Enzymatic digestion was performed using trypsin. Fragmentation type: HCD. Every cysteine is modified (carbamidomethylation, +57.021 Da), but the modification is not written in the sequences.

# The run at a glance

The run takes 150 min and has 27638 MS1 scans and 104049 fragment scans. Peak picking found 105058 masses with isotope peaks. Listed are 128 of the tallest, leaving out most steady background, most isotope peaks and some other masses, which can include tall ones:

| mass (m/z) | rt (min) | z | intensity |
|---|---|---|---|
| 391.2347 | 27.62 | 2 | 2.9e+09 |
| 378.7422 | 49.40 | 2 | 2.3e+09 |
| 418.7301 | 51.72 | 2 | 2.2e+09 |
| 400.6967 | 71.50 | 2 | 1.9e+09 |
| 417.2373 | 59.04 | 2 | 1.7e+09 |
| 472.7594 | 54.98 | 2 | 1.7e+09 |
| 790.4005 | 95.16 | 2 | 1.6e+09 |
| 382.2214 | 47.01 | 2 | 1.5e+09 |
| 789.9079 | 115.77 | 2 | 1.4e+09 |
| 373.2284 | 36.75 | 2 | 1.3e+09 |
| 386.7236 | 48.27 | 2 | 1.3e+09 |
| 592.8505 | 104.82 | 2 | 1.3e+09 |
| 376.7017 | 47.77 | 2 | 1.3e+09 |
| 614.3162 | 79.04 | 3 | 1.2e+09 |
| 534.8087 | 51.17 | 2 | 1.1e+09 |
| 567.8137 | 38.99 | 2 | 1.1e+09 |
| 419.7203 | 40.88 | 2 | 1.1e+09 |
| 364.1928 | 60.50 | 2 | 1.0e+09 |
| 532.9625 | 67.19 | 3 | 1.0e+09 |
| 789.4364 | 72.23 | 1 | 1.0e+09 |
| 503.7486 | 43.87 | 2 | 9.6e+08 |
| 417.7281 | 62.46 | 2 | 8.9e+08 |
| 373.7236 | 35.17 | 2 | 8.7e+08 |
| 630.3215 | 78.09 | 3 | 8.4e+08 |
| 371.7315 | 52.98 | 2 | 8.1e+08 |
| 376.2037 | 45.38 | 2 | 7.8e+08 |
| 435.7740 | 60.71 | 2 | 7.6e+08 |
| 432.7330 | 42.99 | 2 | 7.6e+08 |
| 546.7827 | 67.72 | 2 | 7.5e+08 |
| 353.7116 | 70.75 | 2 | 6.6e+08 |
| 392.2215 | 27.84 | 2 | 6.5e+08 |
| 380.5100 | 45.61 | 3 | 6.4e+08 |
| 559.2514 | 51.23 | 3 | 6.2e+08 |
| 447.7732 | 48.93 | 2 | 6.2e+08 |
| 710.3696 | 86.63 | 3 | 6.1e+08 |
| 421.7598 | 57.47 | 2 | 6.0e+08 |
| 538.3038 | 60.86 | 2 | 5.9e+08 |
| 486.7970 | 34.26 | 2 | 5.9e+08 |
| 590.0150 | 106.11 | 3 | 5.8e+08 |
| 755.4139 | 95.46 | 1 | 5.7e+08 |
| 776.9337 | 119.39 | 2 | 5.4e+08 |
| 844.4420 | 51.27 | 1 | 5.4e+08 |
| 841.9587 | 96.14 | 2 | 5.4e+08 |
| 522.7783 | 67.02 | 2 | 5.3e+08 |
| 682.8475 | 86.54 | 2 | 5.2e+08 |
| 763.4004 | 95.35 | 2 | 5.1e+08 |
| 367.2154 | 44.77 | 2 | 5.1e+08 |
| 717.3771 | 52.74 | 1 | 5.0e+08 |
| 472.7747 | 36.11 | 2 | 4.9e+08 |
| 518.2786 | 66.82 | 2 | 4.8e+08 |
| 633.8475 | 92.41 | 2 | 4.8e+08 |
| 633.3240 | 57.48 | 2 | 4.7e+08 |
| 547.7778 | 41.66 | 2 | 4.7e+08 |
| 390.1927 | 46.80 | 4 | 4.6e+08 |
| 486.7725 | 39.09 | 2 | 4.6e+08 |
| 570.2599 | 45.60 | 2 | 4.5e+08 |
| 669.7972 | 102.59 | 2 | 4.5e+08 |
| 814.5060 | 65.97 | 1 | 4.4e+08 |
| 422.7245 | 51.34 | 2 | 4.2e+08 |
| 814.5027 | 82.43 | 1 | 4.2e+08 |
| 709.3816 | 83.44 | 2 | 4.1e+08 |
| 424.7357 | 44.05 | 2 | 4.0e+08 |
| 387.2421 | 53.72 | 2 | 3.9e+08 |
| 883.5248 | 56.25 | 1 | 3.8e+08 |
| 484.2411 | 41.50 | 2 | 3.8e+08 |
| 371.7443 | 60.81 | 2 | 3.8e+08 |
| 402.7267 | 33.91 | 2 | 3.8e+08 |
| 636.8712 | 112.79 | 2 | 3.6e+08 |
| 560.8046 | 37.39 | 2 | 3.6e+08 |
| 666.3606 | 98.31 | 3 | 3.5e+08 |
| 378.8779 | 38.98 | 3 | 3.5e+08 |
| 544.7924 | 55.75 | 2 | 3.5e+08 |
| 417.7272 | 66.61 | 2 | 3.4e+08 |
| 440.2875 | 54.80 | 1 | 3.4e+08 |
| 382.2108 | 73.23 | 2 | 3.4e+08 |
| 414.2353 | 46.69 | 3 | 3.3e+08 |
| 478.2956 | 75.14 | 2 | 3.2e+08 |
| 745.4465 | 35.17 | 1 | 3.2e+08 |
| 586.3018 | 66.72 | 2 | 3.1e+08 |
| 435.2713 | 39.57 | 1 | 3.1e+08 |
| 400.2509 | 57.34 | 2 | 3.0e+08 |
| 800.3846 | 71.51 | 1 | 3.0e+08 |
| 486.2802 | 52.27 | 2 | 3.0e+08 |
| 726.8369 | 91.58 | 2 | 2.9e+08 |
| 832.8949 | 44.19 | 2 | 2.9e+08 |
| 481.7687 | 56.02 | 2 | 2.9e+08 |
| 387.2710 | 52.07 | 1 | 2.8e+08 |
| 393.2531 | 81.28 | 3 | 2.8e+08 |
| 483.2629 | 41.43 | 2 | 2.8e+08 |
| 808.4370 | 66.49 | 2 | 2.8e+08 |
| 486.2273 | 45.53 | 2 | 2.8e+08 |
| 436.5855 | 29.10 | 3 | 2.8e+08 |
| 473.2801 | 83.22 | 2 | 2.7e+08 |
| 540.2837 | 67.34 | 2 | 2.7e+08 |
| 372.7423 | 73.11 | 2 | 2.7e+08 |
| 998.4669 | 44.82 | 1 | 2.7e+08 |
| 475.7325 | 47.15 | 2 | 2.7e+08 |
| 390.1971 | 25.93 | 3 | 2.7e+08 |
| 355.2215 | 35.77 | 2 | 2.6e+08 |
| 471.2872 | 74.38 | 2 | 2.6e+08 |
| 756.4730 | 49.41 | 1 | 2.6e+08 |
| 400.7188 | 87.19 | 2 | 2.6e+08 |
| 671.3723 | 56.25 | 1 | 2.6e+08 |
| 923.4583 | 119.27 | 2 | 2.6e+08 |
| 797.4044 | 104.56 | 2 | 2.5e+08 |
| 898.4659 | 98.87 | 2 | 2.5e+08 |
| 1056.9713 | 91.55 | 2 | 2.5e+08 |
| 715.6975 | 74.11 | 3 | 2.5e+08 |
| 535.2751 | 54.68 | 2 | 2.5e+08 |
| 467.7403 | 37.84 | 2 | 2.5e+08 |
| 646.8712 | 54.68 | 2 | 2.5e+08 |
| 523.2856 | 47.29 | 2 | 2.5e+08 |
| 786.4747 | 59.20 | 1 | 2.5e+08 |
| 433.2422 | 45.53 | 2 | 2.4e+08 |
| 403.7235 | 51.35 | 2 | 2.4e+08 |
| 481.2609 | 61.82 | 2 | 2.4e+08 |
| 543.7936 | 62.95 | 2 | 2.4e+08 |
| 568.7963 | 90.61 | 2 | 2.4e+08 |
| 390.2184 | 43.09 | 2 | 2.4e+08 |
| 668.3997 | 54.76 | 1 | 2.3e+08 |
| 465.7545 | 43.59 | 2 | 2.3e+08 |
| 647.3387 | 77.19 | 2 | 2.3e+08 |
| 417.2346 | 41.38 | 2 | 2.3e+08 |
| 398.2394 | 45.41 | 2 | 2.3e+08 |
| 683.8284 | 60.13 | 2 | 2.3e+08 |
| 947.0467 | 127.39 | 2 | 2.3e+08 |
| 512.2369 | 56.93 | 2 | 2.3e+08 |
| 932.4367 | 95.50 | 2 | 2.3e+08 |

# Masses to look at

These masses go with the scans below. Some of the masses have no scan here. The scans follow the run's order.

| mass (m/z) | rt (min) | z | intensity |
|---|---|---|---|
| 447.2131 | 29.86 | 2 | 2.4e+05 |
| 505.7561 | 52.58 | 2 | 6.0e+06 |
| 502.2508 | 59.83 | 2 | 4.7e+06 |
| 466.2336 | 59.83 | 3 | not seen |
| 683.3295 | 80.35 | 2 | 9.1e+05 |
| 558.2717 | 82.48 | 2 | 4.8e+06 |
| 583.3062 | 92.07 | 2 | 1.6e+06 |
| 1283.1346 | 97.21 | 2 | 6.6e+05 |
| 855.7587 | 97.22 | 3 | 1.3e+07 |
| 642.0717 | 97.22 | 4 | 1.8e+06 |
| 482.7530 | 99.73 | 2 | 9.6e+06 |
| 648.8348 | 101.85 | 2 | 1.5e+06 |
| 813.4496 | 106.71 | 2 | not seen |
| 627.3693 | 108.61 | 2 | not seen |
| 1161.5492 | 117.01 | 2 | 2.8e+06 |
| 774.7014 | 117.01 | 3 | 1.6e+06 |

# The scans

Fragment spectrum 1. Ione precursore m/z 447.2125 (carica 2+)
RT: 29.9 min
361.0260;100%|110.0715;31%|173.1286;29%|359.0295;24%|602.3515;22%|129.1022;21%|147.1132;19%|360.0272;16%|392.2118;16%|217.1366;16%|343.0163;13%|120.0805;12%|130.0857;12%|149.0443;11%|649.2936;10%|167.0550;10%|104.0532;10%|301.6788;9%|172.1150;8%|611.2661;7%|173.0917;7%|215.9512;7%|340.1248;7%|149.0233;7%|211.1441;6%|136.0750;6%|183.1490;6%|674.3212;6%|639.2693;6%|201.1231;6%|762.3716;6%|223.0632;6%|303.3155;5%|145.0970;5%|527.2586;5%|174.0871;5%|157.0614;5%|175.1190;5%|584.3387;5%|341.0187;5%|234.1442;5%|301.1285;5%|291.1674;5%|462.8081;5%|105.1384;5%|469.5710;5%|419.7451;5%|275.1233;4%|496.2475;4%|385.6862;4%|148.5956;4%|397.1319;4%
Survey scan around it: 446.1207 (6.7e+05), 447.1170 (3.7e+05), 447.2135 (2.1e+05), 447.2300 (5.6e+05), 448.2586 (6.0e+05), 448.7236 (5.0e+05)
Annotation: no ion series assigned
Sequence: no peptide assigned

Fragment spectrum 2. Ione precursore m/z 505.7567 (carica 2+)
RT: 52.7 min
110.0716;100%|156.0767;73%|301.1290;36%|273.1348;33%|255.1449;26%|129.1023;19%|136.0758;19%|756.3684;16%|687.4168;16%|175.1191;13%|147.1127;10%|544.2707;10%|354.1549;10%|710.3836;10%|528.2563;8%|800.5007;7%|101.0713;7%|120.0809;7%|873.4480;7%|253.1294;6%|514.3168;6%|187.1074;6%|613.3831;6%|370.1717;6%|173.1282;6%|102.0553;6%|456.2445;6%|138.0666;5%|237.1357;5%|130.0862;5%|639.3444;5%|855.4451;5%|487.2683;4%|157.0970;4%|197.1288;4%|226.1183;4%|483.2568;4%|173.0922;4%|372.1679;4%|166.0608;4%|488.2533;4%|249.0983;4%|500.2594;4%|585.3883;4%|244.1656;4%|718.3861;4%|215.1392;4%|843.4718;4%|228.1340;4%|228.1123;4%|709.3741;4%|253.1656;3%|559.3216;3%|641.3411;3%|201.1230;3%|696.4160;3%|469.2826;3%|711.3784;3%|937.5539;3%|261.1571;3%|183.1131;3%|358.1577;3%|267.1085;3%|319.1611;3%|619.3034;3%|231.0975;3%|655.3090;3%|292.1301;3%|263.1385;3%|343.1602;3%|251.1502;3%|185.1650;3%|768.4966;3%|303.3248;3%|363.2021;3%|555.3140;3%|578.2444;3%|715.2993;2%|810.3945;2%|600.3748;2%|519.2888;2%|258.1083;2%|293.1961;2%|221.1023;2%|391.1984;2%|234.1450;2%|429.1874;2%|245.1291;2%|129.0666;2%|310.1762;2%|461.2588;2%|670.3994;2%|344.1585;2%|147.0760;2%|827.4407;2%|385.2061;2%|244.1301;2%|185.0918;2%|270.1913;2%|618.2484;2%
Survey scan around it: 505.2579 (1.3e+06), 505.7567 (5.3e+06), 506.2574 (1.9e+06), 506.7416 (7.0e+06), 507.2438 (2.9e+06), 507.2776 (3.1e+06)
Annotation: 101.0713 is internal-AG-28, 110.0716 is Imm-H, 129.0666 is internal-AG, 129.1023 is internal-GV-28, 136.0758 is Imm-Y, 138.0666 is y1-18, 156.0767 is y1, 157.0970 is internal-GV, 228.1340 is internal-AGV, 237.1357 is y2-18, 255.1449 is y2, 273.1348 is a2, 292.1301 is internal-YAG, 301.1290 is b2, 354.1549 is b3-18, 370.1717 is y3, 372.1679 is b3, 385.2061 is internal-GVLD, 391.1984 is internal-YAGV, 429.1874 is b4, 483.2568 is y4, 500.2594 is a5, 528.2563 is b5, 639.3444 is y6, 641.3411 is b6, 710.3836 is y7, 756.3684 is b7, 873.4480 is y8
Sequence: HYAGVLDVH
Assignment confidence: 0.99

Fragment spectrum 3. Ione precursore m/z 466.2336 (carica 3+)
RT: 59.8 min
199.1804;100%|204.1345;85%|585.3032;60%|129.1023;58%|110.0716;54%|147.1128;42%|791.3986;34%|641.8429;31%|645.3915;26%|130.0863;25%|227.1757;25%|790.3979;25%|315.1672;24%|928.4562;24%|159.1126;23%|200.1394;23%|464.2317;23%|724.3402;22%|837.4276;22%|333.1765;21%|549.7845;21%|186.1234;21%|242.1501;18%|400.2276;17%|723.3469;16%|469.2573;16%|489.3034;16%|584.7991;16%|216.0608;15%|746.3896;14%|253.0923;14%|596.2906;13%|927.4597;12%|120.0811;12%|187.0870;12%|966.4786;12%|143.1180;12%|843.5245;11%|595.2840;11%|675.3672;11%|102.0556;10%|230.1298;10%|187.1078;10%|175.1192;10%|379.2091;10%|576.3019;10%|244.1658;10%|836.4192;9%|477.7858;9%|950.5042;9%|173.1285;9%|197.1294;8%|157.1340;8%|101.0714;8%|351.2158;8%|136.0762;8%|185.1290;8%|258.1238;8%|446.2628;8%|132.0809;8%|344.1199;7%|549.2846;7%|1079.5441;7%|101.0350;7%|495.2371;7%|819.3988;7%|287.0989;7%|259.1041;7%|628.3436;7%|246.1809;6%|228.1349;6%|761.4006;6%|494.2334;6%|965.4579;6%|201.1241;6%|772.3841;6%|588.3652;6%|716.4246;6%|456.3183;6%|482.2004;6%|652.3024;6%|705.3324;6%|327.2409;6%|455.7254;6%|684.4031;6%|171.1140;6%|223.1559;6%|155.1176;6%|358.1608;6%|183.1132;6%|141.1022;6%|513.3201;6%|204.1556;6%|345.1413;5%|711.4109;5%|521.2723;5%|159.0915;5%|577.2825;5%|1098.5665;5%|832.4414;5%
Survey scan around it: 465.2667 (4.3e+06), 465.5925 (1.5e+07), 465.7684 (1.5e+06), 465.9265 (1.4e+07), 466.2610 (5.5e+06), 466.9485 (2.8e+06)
Annotation: 102.0556 is Imm-E, 110.0716 is Imm-H, 129.1023 is y1-18, 130.0863 is y1-17, 147.1128 is y1, 159.0915 is Imm-W, 159.1126 is y3^2, 200.1394 is y2-18, 201.1241 is y2-17, 230.1298 is a2, 244.1658 is y5^2, 258.1238 is b2, 469.2573 is y9^2, 711.4109 is y7
Sequence: AWDSPESHIGVAK
Assignment confidence: 0.75

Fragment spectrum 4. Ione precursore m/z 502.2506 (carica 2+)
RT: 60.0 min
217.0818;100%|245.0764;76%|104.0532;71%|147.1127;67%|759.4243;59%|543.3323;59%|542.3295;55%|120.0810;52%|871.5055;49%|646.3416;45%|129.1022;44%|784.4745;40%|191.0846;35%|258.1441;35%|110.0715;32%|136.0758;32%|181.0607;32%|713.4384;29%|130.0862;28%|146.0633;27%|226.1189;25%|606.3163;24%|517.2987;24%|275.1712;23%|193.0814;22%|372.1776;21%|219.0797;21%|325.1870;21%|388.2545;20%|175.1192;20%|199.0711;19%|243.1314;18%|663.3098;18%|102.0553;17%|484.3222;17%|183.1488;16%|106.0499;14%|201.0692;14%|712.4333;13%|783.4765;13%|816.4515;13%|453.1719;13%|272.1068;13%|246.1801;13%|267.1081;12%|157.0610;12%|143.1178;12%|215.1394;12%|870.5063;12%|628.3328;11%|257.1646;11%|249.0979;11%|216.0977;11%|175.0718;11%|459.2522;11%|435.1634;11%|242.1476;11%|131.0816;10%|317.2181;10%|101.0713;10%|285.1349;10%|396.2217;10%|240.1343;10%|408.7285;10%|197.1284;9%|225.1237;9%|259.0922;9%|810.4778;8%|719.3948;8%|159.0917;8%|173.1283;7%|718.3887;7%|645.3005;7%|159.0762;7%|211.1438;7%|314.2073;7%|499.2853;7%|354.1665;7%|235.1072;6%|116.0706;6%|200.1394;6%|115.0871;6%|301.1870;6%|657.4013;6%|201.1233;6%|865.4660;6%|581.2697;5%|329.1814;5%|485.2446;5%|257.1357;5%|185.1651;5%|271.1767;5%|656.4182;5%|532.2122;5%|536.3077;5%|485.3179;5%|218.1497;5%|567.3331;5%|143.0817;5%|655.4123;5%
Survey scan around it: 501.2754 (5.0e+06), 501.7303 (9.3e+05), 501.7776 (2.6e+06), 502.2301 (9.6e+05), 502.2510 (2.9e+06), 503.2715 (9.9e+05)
Annotation: 101.0713 is Imm-Q, 102.0553 is Imm-E, 129.1022 is y1-18, 130.0862 is y1-17, 147.1127 is y1, 217.0818 is a2, 245.0764 is b2, 258.1441 is y2-17, 275.1712 is y2, 354.1665 is internal-ELE-18, 372.1776 is internal-ELE, 388.2545 is y3, 499.2853 is y4-18, 517.2987 is y4, 628.3328 is y5-18, 646.3416 is y5, 759.4243 is y6
Sequence: DELEELQK
Assignment confidence: 0.99

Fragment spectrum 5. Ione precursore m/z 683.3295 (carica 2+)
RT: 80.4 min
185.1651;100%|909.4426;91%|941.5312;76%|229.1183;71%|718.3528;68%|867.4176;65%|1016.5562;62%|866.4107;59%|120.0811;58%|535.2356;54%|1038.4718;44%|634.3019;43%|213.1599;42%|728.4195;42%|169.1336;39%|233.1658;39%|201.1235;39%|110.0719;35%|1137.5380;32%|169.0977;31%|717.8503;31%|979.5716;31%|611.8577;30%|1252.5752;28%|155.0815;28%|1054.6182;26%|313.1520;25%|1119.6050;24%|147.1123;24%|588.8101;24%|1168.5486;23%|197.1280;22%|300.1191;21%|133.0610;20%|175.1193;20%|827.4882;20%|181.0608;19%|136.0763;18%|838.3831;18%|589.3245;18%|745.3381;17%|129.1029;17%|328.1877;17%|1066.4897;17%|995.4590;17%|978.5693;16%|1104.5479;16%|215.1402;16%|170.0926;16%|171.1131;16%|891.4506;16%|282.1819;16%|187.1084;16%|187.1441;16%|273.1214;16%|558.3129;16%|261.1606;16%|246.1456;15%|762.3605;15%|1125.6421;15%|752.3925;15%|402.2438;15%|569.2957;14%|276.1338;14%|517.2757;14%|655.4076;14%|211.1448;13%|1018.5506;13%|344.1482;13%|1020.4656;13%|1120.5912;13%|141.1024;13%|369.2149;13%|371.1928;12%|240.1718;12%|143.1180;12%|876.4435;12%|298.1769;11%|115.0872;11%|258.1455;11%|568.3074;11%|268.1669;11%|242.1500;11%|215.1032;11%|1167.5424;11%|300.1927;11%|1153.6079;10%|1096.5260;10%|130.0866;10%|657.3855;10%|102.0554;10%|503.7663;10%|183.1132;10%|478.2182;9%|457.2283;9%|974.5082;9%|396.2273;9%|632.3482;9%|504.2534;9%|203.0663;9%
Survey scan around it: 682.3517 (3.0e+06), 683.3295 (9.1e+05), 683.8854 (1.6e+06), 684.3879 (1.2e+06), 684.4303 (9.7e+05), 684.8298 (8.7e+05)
Annotation: 102.0554 is Imm-E, 120.0811 is Imm-F, 129.1029 is y1-18, 130.0866 is y1-17, 147.1123 is y1, 201.1235 is a2, 229.1183 is b2, 258.1455 is y2-18, 300.1927 is a3, 328.1877 is b3, 457.2283 is b4, 478.2182 is y4, 535.2356 is y5, 634.3019 is y6, 745.3381 is y7-17, 762.3605 is y7, 909.4426 is y8, 1020.4656 is y9-18, 1038.4718 is y9, 1137.5380 is y10, 1252.5752 is y11
Sequence: IDVEFQVGSDEK
Assignment confidence: 0.99
Likely interfering peptide: GSPAINVAVHVFR/2 at m/z 683.88, with 175.1193 is y1, 313.1520 is b4, 558.3129 is y4, 657.3855 is y5, 728.4195 is y6, 827.4882 is y7, 941.5312 is y8, 1054.6182 is y9

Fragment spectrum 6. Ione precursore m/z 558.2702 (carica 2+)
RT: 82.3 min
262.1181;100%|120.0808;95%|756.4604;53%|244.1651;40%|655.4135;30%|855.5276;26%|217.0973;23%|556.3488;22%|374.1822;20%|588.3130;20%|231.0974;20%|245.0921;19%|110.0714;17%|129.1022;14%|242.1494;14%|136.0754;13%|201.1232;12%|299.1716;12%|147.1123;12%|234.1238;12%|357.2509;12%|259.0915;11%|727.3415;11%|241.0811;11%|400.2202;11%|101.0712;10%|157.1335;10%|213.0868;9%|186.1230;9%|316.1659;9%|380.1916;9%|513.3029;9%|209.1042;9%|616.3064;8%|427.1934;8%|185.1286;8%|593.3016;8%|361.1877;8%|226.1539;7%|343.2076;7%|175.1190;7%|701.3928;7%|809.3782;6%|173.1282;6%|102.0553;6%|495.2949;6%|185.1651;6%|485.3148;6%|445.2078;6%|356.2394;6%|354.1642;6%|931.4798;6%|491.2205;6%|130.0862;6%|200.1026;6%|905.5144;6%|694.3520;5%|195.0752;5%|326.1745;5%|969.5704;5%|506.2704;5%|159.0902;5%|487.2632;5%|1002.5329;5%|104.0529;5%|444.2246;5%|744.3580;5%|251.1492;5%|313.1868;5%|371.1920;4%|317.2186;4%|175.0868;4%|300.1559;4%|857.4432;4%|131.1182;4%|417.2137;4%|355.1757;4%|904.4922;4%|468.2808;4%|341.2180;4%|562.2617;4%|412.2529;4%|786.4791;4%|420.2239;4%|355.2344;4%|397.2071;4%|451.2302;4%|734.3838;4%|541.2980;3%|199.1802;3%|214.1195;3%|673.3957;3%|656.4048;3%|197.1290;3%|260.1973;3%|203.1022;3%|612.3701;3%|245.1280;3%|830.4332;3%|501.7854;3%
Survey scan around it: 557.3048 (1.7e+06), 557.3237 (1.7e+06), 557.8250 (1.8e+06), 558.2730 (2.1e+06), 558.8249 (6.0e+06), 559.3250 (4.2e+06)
Annotation: 101.0712 is Imm-Q, 102.0553 is a1, 110.0714 is Imm-H, 120.0808 is Imm-F, 231.0974 is a2, 241.0811 is b2-18, 259.0915 is b2, 354.1642 is b3-18, 371.1920 is internal-ELQ, 374.1822 is y3, 380.1916 is internal-EIH, 420.2239 is y7-18^2, 451.2302 is internal-EIHA, 487.2632 is y4, 616.3064 is y5, 727.3415 is y6-17, 744.3580 is y6, 857.4432 is y7
Sequence: EELQEIHAF
Assignment confidence: 0.80

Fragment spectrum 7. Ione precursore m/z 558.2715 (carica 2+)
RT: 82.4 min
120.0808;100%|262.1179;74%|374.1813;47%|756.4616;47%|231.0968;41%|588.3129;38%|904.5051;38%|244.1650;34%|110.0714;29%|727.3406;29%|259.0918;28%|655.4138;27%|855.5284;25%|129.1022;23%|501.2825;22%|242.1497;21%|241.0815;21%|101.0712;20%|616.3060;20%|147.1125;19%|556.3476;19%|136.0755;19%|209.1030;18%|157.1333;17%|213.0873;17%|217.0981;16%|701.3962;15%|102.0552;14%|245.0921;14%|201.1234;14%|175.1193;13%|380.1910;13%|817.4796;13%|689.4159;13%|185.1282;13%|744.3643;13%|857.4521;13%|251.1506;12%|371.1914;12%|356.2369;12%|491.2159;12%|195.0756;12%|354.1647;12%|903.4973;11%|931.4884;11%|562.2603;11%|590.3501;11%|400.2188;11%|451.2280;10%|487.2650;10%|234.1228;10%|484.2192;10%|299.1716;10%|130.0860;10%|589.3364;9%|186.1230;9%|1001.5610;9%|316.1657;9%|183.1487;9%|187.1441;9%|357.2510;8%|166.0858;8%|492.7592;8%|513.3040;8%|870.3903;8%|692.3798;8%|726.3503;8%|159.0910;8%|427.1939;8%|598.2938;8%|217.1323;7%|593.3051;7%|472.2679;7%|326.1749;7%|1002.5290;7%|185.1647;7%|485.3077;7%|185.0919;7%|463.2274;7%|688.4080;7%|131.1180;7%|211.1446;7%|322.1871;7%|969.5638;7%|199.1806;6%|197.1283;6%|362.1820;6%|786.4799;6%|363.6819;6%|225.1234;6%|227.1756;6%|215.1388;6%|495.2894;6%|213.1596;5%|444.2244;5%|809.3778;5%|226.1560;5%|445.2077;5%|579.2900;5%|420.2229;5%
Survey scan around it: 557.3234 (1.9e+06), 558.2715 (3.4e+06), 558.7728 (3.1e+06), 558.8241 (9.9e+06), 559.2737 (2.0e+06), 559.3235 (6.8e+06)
Annotation: 101.0712 is Imm-Q, 102.0552 is a1, 110.0714 is Imm-H, 120.0808 is Imm-F, 166.0858 is y1, 231.0968 is a2, 241.0815 is b2-18, 259.0918 is b2, 322.1871 is internal-IHA, 354.1647 is b3-18, 362.1820 is internal-EIH-18, 363.6819 is y6-18^2, 371.1914 is internal-ELQ, 374.1813 is y3, 380.1910 is internal-EIH, 420.2229 is y7-18^2, 451.2280 is internal-EIHA, 487.2650 is y4, 598.2938 is y5-18, 616.3060 is y5, 726.3503 is y6-18, 727.3406 is y6-17, 744.3643 is y6, 857.4521 is y7
Sequence: EELQEIHAF
Assignment confidence: 0.99

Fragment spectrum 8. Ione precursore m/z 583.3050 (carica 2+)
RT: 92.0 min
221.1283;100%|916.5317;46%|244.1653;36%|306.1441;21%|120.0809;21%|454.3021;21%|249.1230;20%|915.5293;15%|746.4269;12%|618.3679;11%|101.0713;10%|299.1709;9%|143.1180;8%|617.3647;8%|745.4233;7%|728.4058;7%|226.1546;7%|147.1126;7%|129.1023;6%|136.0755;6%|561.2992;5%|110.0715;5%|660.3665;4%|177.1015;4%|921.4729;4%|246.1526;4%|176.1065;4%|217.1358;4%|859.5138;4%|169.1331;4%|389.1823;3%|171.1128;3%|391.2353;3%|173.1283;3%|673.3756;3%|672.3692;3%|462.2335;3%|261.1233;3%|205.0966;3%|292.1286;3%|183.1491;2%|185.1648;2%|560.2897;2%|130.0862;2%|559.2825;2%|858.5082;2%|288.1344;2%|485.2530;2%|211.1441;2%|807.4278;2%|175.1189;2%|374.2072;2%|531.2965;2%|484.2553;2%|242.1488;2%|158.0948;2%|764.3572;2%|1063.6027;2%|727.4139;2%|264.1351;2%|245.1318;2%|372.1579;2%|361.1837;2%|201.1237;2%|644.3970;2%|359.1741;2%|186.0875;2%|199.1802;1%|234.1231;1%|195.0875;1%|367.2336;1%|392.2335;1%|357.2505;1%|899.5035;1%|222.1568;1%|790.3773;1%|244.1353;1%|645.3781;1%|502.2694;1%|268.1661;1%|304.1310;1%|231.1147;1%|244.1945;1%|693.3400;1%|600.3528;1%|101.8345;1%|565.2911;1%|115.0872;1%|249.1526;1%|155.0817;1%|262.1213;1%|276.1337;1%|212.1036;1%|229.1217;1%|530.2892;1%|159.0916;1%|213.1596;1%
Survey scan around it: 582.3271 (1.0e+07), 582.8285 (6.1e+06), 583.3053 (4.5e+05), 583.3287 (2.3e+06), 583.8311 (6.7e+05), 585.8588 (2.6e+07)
Annotation: 120.0809 is Imm-F, 158.0948 is y1-17, 175.1189 is y1, 217.1358 is a2, 245.1318 is b2, 246.1526 is y2, 359.1741 is b3, 361.1837 is y3, 561.2992 is y5, 660.3665 is y6, 807.4278 is y7, 921.4729 is y8
Sequence: LMNFVSIDAR
Assignment confidence: 0.80

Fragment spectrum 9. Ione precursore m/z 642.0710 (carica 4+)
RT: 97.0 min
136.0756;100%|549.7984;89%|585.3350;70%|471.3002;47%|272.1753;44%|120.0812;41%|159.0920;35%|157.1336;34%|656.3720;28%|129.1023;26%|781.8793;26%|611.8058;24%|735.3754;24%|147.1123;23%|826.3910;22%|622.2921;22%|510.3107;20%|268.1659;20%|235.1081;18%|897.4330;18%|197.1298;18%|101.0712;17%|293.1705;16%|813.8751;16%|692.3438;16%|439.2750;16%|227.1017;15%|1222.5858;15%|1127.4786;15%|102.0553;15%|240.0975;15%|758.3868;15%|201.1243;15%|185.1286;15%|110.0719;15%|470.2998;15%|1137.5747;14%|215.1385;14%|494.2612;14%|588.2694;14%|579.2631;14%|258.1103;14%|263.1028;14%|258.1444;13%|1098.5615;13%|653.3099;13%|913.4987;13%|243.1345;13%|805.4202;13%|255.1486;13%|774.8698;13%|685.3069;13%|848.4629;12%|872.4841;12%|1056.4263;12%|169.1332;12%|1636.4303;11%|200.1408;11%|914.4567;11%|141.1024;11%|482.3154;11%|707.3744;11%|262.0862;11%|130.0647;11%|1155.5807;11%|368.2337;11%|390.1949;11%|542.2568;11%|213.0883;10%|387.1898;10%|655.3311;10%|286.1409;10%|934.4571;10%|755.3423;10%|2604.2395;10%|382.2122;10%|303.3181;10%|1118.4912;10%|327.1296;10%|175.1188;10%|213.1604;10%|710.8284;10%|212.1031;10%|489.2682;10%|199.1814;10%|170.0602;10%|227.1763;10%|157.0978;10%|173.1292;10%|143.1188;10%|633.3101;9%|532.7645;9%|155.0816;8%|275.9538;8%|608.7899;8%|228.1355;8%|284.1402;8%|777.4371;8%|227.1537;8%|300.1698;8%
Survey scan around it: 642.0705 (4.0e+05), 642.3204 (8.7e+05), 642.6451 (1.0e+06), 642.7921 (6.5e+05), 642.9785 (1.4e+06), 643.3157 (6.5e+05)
Annotation: 101.0712 is Imm-Q, 102.0553 is Imm-E, 110.0719 is Imm-H, 129.1023 is y1-18, 147.1123 is y1, 258.1444 is y2-18, 262.0862 is b2, 387.1898 is y3-18, 542.2568 is y4, 588.2694 is b5, 611.8058 is y11^2, 655.3311 is y12^2, 710.8284 is y13-17^2, 758.3868 is b7, 774.8698 is y14-17^2, 826.3910 is y7, 897.4330 is y8, 1222.5858 is y11
Sequence: TCNVLVAIEQQSPDIAQGVHEEK
Assignment confidence: 0.90

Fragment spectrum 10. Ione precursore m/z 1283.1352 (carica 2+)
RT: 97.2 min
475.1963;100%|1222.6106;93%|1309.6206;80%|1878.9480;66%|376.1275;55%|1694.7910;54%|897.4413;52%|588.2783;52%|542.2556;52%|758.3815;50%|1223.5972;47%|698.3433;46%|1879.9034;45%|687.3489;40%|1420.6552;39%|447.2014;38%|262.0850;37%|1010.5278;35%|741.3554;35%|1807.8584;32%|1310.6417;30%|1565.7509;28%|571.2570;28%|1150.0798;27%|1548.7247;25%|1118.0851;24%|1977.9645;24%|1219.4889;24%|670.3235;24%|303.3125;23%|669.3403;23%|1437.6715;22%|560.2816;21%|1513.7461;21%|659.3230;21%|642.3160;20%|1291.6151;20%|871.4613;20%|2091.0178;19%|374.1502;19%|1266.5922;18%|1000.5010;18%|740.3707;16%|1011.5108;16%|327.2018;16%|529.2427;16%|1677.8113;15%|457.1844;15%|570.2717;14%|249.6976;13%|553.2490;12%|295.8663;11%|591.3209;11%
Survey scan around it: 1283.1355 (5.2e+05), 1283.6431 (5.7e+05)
The same neutral mass as scan 9, at another charge and at about the same time. Recurring here: scan 9's b2, b5, b7, y4, y8 and y11.
Annotation: 262.0850 is b2, 327.2018 is internal-NVL, 374.1502 is internal-CNV, 376.1275 is b3, 447.2014 is a4, 457.1844 is b4-18, 475.1963 is b4, 542.2556 is y4, 560.2816 is a5, 570.2717 is b5-18, 571.2570 is b5-17, 588.2783 is b5, 669.3403 is b6-18, 670.3235 is b6-17, 687.3489 is b6, 698.3433 is y6, 740.3707 is b7-18, 741.3554 is b7-17, 758.3815 is b7, 871.4613 is b8, 897.4413 is y8, 1000.5010 is b9, 1010.5278 is y9, 1222.6106 is y11, 1223.5972 is y22-18^2, 1291.6151 is y12-18, 1309.6206 is y12, 1420.6552 is y13-17, 1437.6715 is y13, 1548.7247 is y14-17, 1565.7509 is y14, 1694.7910 is y15, 1807.8584 is y16, 1977.9645 is y18
Sequence: TCNVLVAIEQQSPDIAQGVHEEK
Assignment confidence: 0.99

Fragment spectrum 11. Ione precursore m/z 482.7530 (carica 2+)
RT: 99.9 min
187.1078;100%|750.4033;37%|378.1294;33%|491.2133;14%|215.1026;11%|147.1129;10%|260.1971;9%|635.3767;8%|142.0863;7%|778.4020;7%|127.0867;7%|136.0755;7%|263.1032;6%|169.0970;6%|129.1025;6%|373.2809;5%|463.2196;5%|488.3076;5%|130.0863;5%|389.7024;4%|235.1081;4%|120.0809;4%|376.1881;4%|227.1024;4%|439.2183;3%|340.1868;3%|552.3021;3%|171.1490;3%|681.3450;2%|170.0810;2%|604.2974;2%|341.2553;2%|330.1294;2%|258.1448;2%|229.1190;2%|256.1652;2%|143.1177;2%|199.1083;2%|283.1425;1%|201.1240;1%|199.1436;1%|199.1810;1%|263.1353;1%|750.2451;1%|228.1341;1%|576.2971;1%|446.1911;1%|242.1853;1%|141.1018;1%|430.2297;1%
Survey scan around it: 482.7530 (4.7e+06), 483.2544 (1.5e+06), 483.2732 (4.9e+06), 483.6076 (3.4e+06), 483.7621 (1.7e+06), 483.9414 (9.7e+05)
Annotation: 120.0809 is Imm-F, 129.1025 is y1-18, 130.0863 is y1-17, 147.1129 is y1, 187.1078 is a2, 201.1240 is internal-DL-28, 215.1026 is b2, 229.1190 is internal-DL, 235.1081 is internal-DF-28, 242.1853 is y2-18, 260.1971 is y2, 263.1032 is internal-DF, 330.1294 is b3, 373.2809 is y3, 376.1881 is internal-FDL, 378.1294 is internal-DFD, 488.3076 is y4, 491.2133 is internal-DFDL, 635.3767 is y5, 750.4033 is y6
Sequence: DVDFDLIK
Assignment confidence: 0.99

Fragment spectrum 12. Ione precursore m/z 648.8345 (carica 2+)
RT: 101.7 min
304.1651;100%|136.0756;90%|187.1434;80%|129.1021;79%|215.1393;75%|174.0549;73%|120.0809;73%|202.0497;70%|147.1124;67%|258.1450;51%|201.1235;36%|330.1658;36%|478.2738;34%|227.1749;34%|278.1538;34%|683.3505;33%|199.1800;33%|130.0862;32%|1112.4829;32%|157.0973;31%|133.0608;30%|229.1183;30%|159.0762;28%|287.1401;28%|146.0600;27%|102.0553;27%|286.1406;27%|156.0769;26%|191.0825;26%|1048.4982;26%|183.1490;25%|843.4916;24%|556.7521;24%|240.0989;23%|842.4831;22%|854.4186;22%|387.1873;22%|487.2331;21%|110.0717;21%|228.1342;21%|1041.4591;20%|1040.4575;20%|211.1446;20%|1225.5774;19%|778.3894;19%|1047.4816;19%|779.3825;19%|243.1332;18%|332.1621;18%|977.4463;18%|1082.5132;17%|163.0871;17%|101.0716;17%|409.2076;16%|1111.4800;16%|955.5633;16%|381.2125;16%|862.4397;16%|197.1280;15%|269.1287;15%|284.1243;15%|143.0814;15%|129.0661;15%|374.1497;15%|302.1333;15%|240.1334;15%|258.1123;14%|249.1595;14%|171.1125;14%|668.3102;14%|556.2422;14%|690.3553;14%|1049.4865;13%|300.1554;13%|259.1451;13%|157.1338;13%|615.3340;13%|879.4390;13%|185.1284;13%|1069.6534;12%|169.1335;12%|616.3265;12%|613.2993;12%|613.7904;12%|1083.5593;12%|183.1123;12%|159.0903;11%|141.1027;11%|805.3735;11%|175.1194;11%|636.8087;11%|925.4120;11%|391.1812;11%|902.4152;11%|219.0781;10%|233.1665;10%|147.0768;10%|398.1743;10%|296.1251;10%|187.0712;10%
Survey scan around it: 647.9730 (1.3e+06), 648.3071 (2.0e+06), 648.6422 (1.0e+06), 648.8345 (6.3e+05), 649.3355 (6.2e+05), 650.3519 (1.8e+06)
Annotation: 110.0717 is Imm-H, 156.0769 is y1, 187.1434 is a2, 197.1280 is b2-18, 215.1393 is b2, 330.1658 is b3, 374.1497 is y3, 487.2331 is y4, 683.3505 is y6, 779.3825 is y7-18, 854.4186 is y8
Sequence: TLDLGNPVLSMH
Assignment confidence: 0.90

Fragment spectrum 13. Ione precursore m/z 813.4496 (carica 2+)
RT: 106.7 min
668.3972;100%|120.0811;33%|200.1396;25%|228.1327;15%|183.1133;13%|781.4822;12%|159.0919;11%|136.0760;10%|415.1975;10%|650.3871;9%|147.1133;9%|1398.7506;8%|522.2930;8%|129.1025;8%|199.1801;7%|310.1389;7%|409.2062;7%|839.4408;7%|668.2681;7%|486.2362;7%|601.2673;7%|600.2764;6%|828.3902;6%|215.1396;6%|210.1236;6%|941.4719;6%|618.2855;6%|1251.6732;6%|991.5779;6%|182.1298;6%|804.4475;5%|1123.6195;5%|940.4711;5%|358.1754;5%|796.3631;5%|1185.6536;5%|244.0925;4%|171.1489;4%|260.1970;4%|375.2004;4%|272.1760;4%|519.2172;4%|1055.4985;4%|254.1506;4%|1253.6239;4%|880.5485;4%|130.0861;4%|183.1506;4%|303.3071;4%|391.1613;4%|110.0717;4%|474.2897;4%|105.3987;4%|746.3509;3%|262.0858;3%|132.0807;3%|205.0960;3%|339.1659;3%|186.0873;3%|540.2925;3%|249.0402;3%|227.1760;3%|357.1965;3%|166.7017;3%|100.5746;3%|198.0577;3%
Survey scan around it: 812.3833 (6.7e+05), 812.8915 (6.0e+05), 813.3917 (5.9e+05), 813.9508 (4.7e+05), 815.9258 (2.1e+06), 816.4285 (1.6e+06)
Annotation: 120.0811 is Imm-F, 129.1025 is y1-18, 130.0861 is y1-17, 147.1133 is y1, 200.1396 is a2, 205.0960 is internal-FG, 210.1236 is b2-18, 228.1327 is b2, 244.0925 is internal-DQ, 260.1970 is y2, 310.1389 is internal-PPD, 357.1965 is b3-18, 358.1754 is b3-17, 375.2004 is b3, 391.1613 is internal-FGAD, 409.2062 is internal-PPDV, 415.1975 is b4-17, 474.2897 is y4, 486.2362 is b5-17, 522.2930 is internal-PPDVL, 600.2764 is b6-18, 601.2673 is b6-17, 618.2855 is b6, 650.3871 is y6-18, 668.3972 is y6, 746.3509 is b7, 781.4822 is y7, 804.4475 is prec-18^2, 828.3902 is b8-17, 880.5485 is y8, 940.4711 is b9-18, 941.4719 is b9-17, 991.5779 is y9-17, 1123.6195 is y10, 1251.6732 is y12, 1398.7506 is y13
Sequence: QVFGADQVIPPDVLK
Assignment confidence: 0.99

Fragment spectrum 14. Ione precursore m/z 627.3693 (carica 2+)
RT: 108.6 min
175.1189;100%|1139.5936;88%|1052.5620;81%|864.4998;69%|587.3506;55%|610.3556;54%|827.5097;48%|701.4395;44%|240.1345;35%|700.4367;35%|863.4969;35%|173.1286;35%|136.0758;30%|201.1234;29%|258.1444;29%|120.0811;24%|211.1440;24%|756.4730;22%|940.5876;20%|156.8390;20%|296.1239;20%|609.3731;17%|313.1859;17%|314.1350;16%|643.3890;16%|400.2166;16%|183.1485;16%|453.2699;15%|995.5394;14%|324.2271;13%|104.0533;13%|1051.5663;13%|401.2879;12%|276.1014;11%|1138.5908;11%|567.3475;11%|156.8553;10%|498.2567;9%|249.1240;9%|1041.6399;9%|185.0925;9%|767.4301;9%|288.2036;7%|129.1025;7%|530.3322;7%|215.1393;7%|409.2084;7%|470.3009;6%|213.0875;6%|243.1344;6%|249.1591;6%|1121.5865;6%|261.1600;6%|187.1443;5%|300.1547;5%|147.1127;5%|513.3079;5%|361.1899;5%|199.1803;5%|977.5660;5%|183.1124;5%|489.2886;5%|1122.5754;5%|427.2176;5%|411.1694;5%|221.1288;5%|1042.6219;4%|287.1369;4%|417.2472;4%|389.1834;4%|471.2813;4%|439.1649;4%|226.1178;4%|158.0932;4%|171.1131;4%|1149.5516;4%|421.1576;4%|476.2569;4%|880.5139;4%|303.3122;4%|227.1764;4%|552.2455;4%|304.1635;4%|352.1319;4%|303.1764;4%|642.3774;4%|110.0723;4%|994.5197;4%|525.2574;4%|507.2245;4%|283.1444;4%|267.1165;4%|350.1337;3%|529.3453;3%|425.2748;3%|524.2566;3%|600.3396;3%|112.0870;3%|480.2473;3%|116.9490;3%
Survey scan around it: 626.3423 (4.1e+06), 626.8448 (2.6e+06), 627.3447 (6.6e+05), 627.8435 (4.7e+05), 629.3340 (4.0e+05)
Annotation: 112.0870 is Imm-R-17, 158.0932 is y1-17, 175.1189 is y1, 185.0925 is a2, 213.0875 is b2, 296.1239 is b3-18, 303.1764 is y2, 314.1350 is b3, 409.2084 is b4-18, 427.2176 is b4, 480.2473 is b5-18, 498.2567 is b5, 529.3453 is y4, 610.3556 is internal-PTLAIN, 643.3890 is y5, 756.4730 is y6, 827.5097 is y7, 940.5876 is y8, 1041.6399 is y9
Sequence: DPTLAINLLQR
Assignment confidence: 0.90

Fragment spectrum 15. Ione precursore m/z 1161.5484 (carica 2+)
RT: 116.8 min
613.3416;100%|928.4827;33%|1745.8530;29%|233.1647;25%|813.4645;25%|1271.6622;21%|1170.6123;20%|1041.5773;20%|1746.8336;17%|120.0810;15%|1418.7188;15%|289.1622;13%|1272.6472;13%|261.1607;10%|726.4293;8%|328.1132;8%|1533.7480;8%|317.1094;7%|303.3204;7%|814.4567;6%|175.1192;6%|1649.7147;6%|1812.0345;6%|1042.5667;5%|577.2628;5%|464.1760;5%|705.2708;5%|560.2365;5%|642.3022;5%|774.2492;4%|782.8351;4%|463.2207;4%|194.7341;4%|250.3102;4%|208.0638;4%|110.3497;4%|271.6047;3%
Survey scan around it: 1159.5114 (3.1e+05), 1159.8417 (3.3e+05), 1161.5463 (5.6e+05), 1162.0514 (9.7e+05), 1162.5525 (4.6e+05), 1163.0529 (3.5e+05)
Annotation: 120.0810 is Imm-F, 175.1192 is y1, 233.1647 is a2, 261.1607 is b2, 289.1622 is y2, 317.1094 is internal-SDN, 328.1132 is internal-PDD, 463.2207 is b4, 560.2365 is b5-17, 577.2628 is b5, 613.3416 is y5, 705.2708 is internal-PDDFTE, 726.4293 is y6, 813.4645 is y7, 928.4827 is y8, 1041.5773 is y9, 1170.6123 is y10, 1271.6622 is y11, 1418.7188 is y12, 1533.7480 is y13, 1745.8530 is y15
Sequence: FISDNPDDFTEIDSLPNINR
Assignment confidence: 0.99

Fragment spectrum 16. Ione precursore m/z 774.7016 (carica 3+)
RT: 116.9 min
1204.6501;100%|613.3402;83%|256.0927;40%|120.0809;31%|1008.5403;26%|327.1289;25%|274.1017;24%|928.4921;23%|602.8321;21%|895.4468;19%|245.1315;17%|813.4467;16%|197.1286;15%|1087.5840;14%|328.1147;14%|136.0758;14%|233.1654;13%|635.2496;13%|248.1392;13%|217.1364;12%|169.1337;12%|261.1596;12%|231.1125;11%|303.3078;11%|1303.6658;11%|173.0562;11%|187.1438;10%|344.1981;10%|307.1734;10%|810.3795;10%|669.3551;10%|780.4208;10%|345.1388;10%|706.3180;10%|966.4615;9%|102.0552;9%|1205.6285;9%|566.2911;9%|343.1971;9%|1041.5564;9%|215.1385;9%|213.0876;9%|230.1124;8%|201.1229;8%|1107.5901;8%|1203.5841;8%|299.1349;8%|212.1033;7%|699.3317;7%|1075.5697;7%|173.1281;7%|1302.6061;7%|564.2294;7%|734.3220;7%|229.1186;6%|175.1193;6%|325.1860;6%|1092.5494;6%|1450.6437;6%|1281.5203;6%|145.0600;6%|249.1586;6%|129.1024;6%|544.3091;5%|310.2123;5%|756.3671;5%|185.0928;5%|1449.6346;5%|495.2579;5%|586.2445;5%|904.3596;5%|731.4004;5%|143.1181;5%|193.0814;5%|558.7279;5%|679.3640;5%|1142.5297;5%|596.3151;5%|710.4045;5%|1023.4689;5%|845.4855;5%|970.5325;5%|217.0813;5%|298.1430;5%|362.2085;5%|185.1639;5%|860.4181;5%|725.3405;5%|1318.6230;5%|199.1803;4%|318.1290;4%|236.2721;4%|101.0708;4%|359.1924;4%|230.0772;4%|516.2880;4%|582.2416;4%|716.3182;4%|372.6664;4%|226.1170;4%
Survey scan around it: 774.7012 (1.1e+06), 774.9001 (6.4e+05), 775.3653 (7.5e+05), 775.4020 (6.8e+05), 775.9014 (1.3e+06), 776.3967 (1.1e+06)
The same neutral mass as scan 15, in a different charge state and at about the same time. Recurring here: scan 15's b2, y1, y5, y7, y8 and y9.
Annotation: 102.0552 is Imm-E, 120.0809 is Imm-F, 175.1193 is y1, 233.1654 is a2, 261.1596 is b2, 307.1734 is y5^2, 325.1860 is internal-LPN, 327.1289 is internal-DNP, 328.1147 is internal-PDD, 516.2880 is y4, 596.3151 is y5-17, 613.3402 is y5, 813.4467 is y7, 904.3596 is b8, 928.4921 is y8, 1041.5564 is y9, 1281.5203 is b11
Sequence: FISDNPDDFTEIDSLPNINR
Assignment confidence: 0.90

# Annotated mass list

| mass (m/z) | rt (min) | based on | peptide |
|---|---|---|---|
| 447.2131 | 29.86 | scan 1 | unknown |
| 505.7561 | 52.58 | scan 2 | HYAGVLDVH |
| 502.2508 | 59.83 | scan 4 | DELEELQK |
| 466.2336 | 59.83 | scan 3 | AWDSPESHIGVAK (uncertain) |
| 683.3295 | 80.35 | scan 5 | IDVEFQVGSDEK |
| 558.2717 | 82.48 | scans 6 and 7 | EELQEIHAF |
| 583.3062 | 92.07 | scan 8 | LMNFVSIDAR (uncertain) |
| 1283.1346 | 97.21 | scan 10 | TCNVLVAIEQQSPDIAQGVHEEK |
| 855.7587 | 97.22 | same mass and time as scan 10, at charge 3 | TCNVLVAIEQQSPDIAQGVHEEK |
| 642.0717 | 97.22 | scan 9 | TCNVLVAIEQQSPDIAQGVHEEK |
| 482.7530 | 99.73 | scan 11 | DVDFDLIK |
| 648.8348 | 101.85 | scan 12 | TLDLGNPVLSMH |
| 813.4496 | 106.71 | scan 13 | QVFGADQVIPPDVLK |
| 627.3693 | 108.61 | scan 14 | DPTLAINLLQR |
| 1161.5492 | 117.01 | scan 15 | FISDNPDDFTEIDSLPNINR |
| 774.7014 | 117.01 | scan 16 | FISDNPDDFTEIDSLPNINR |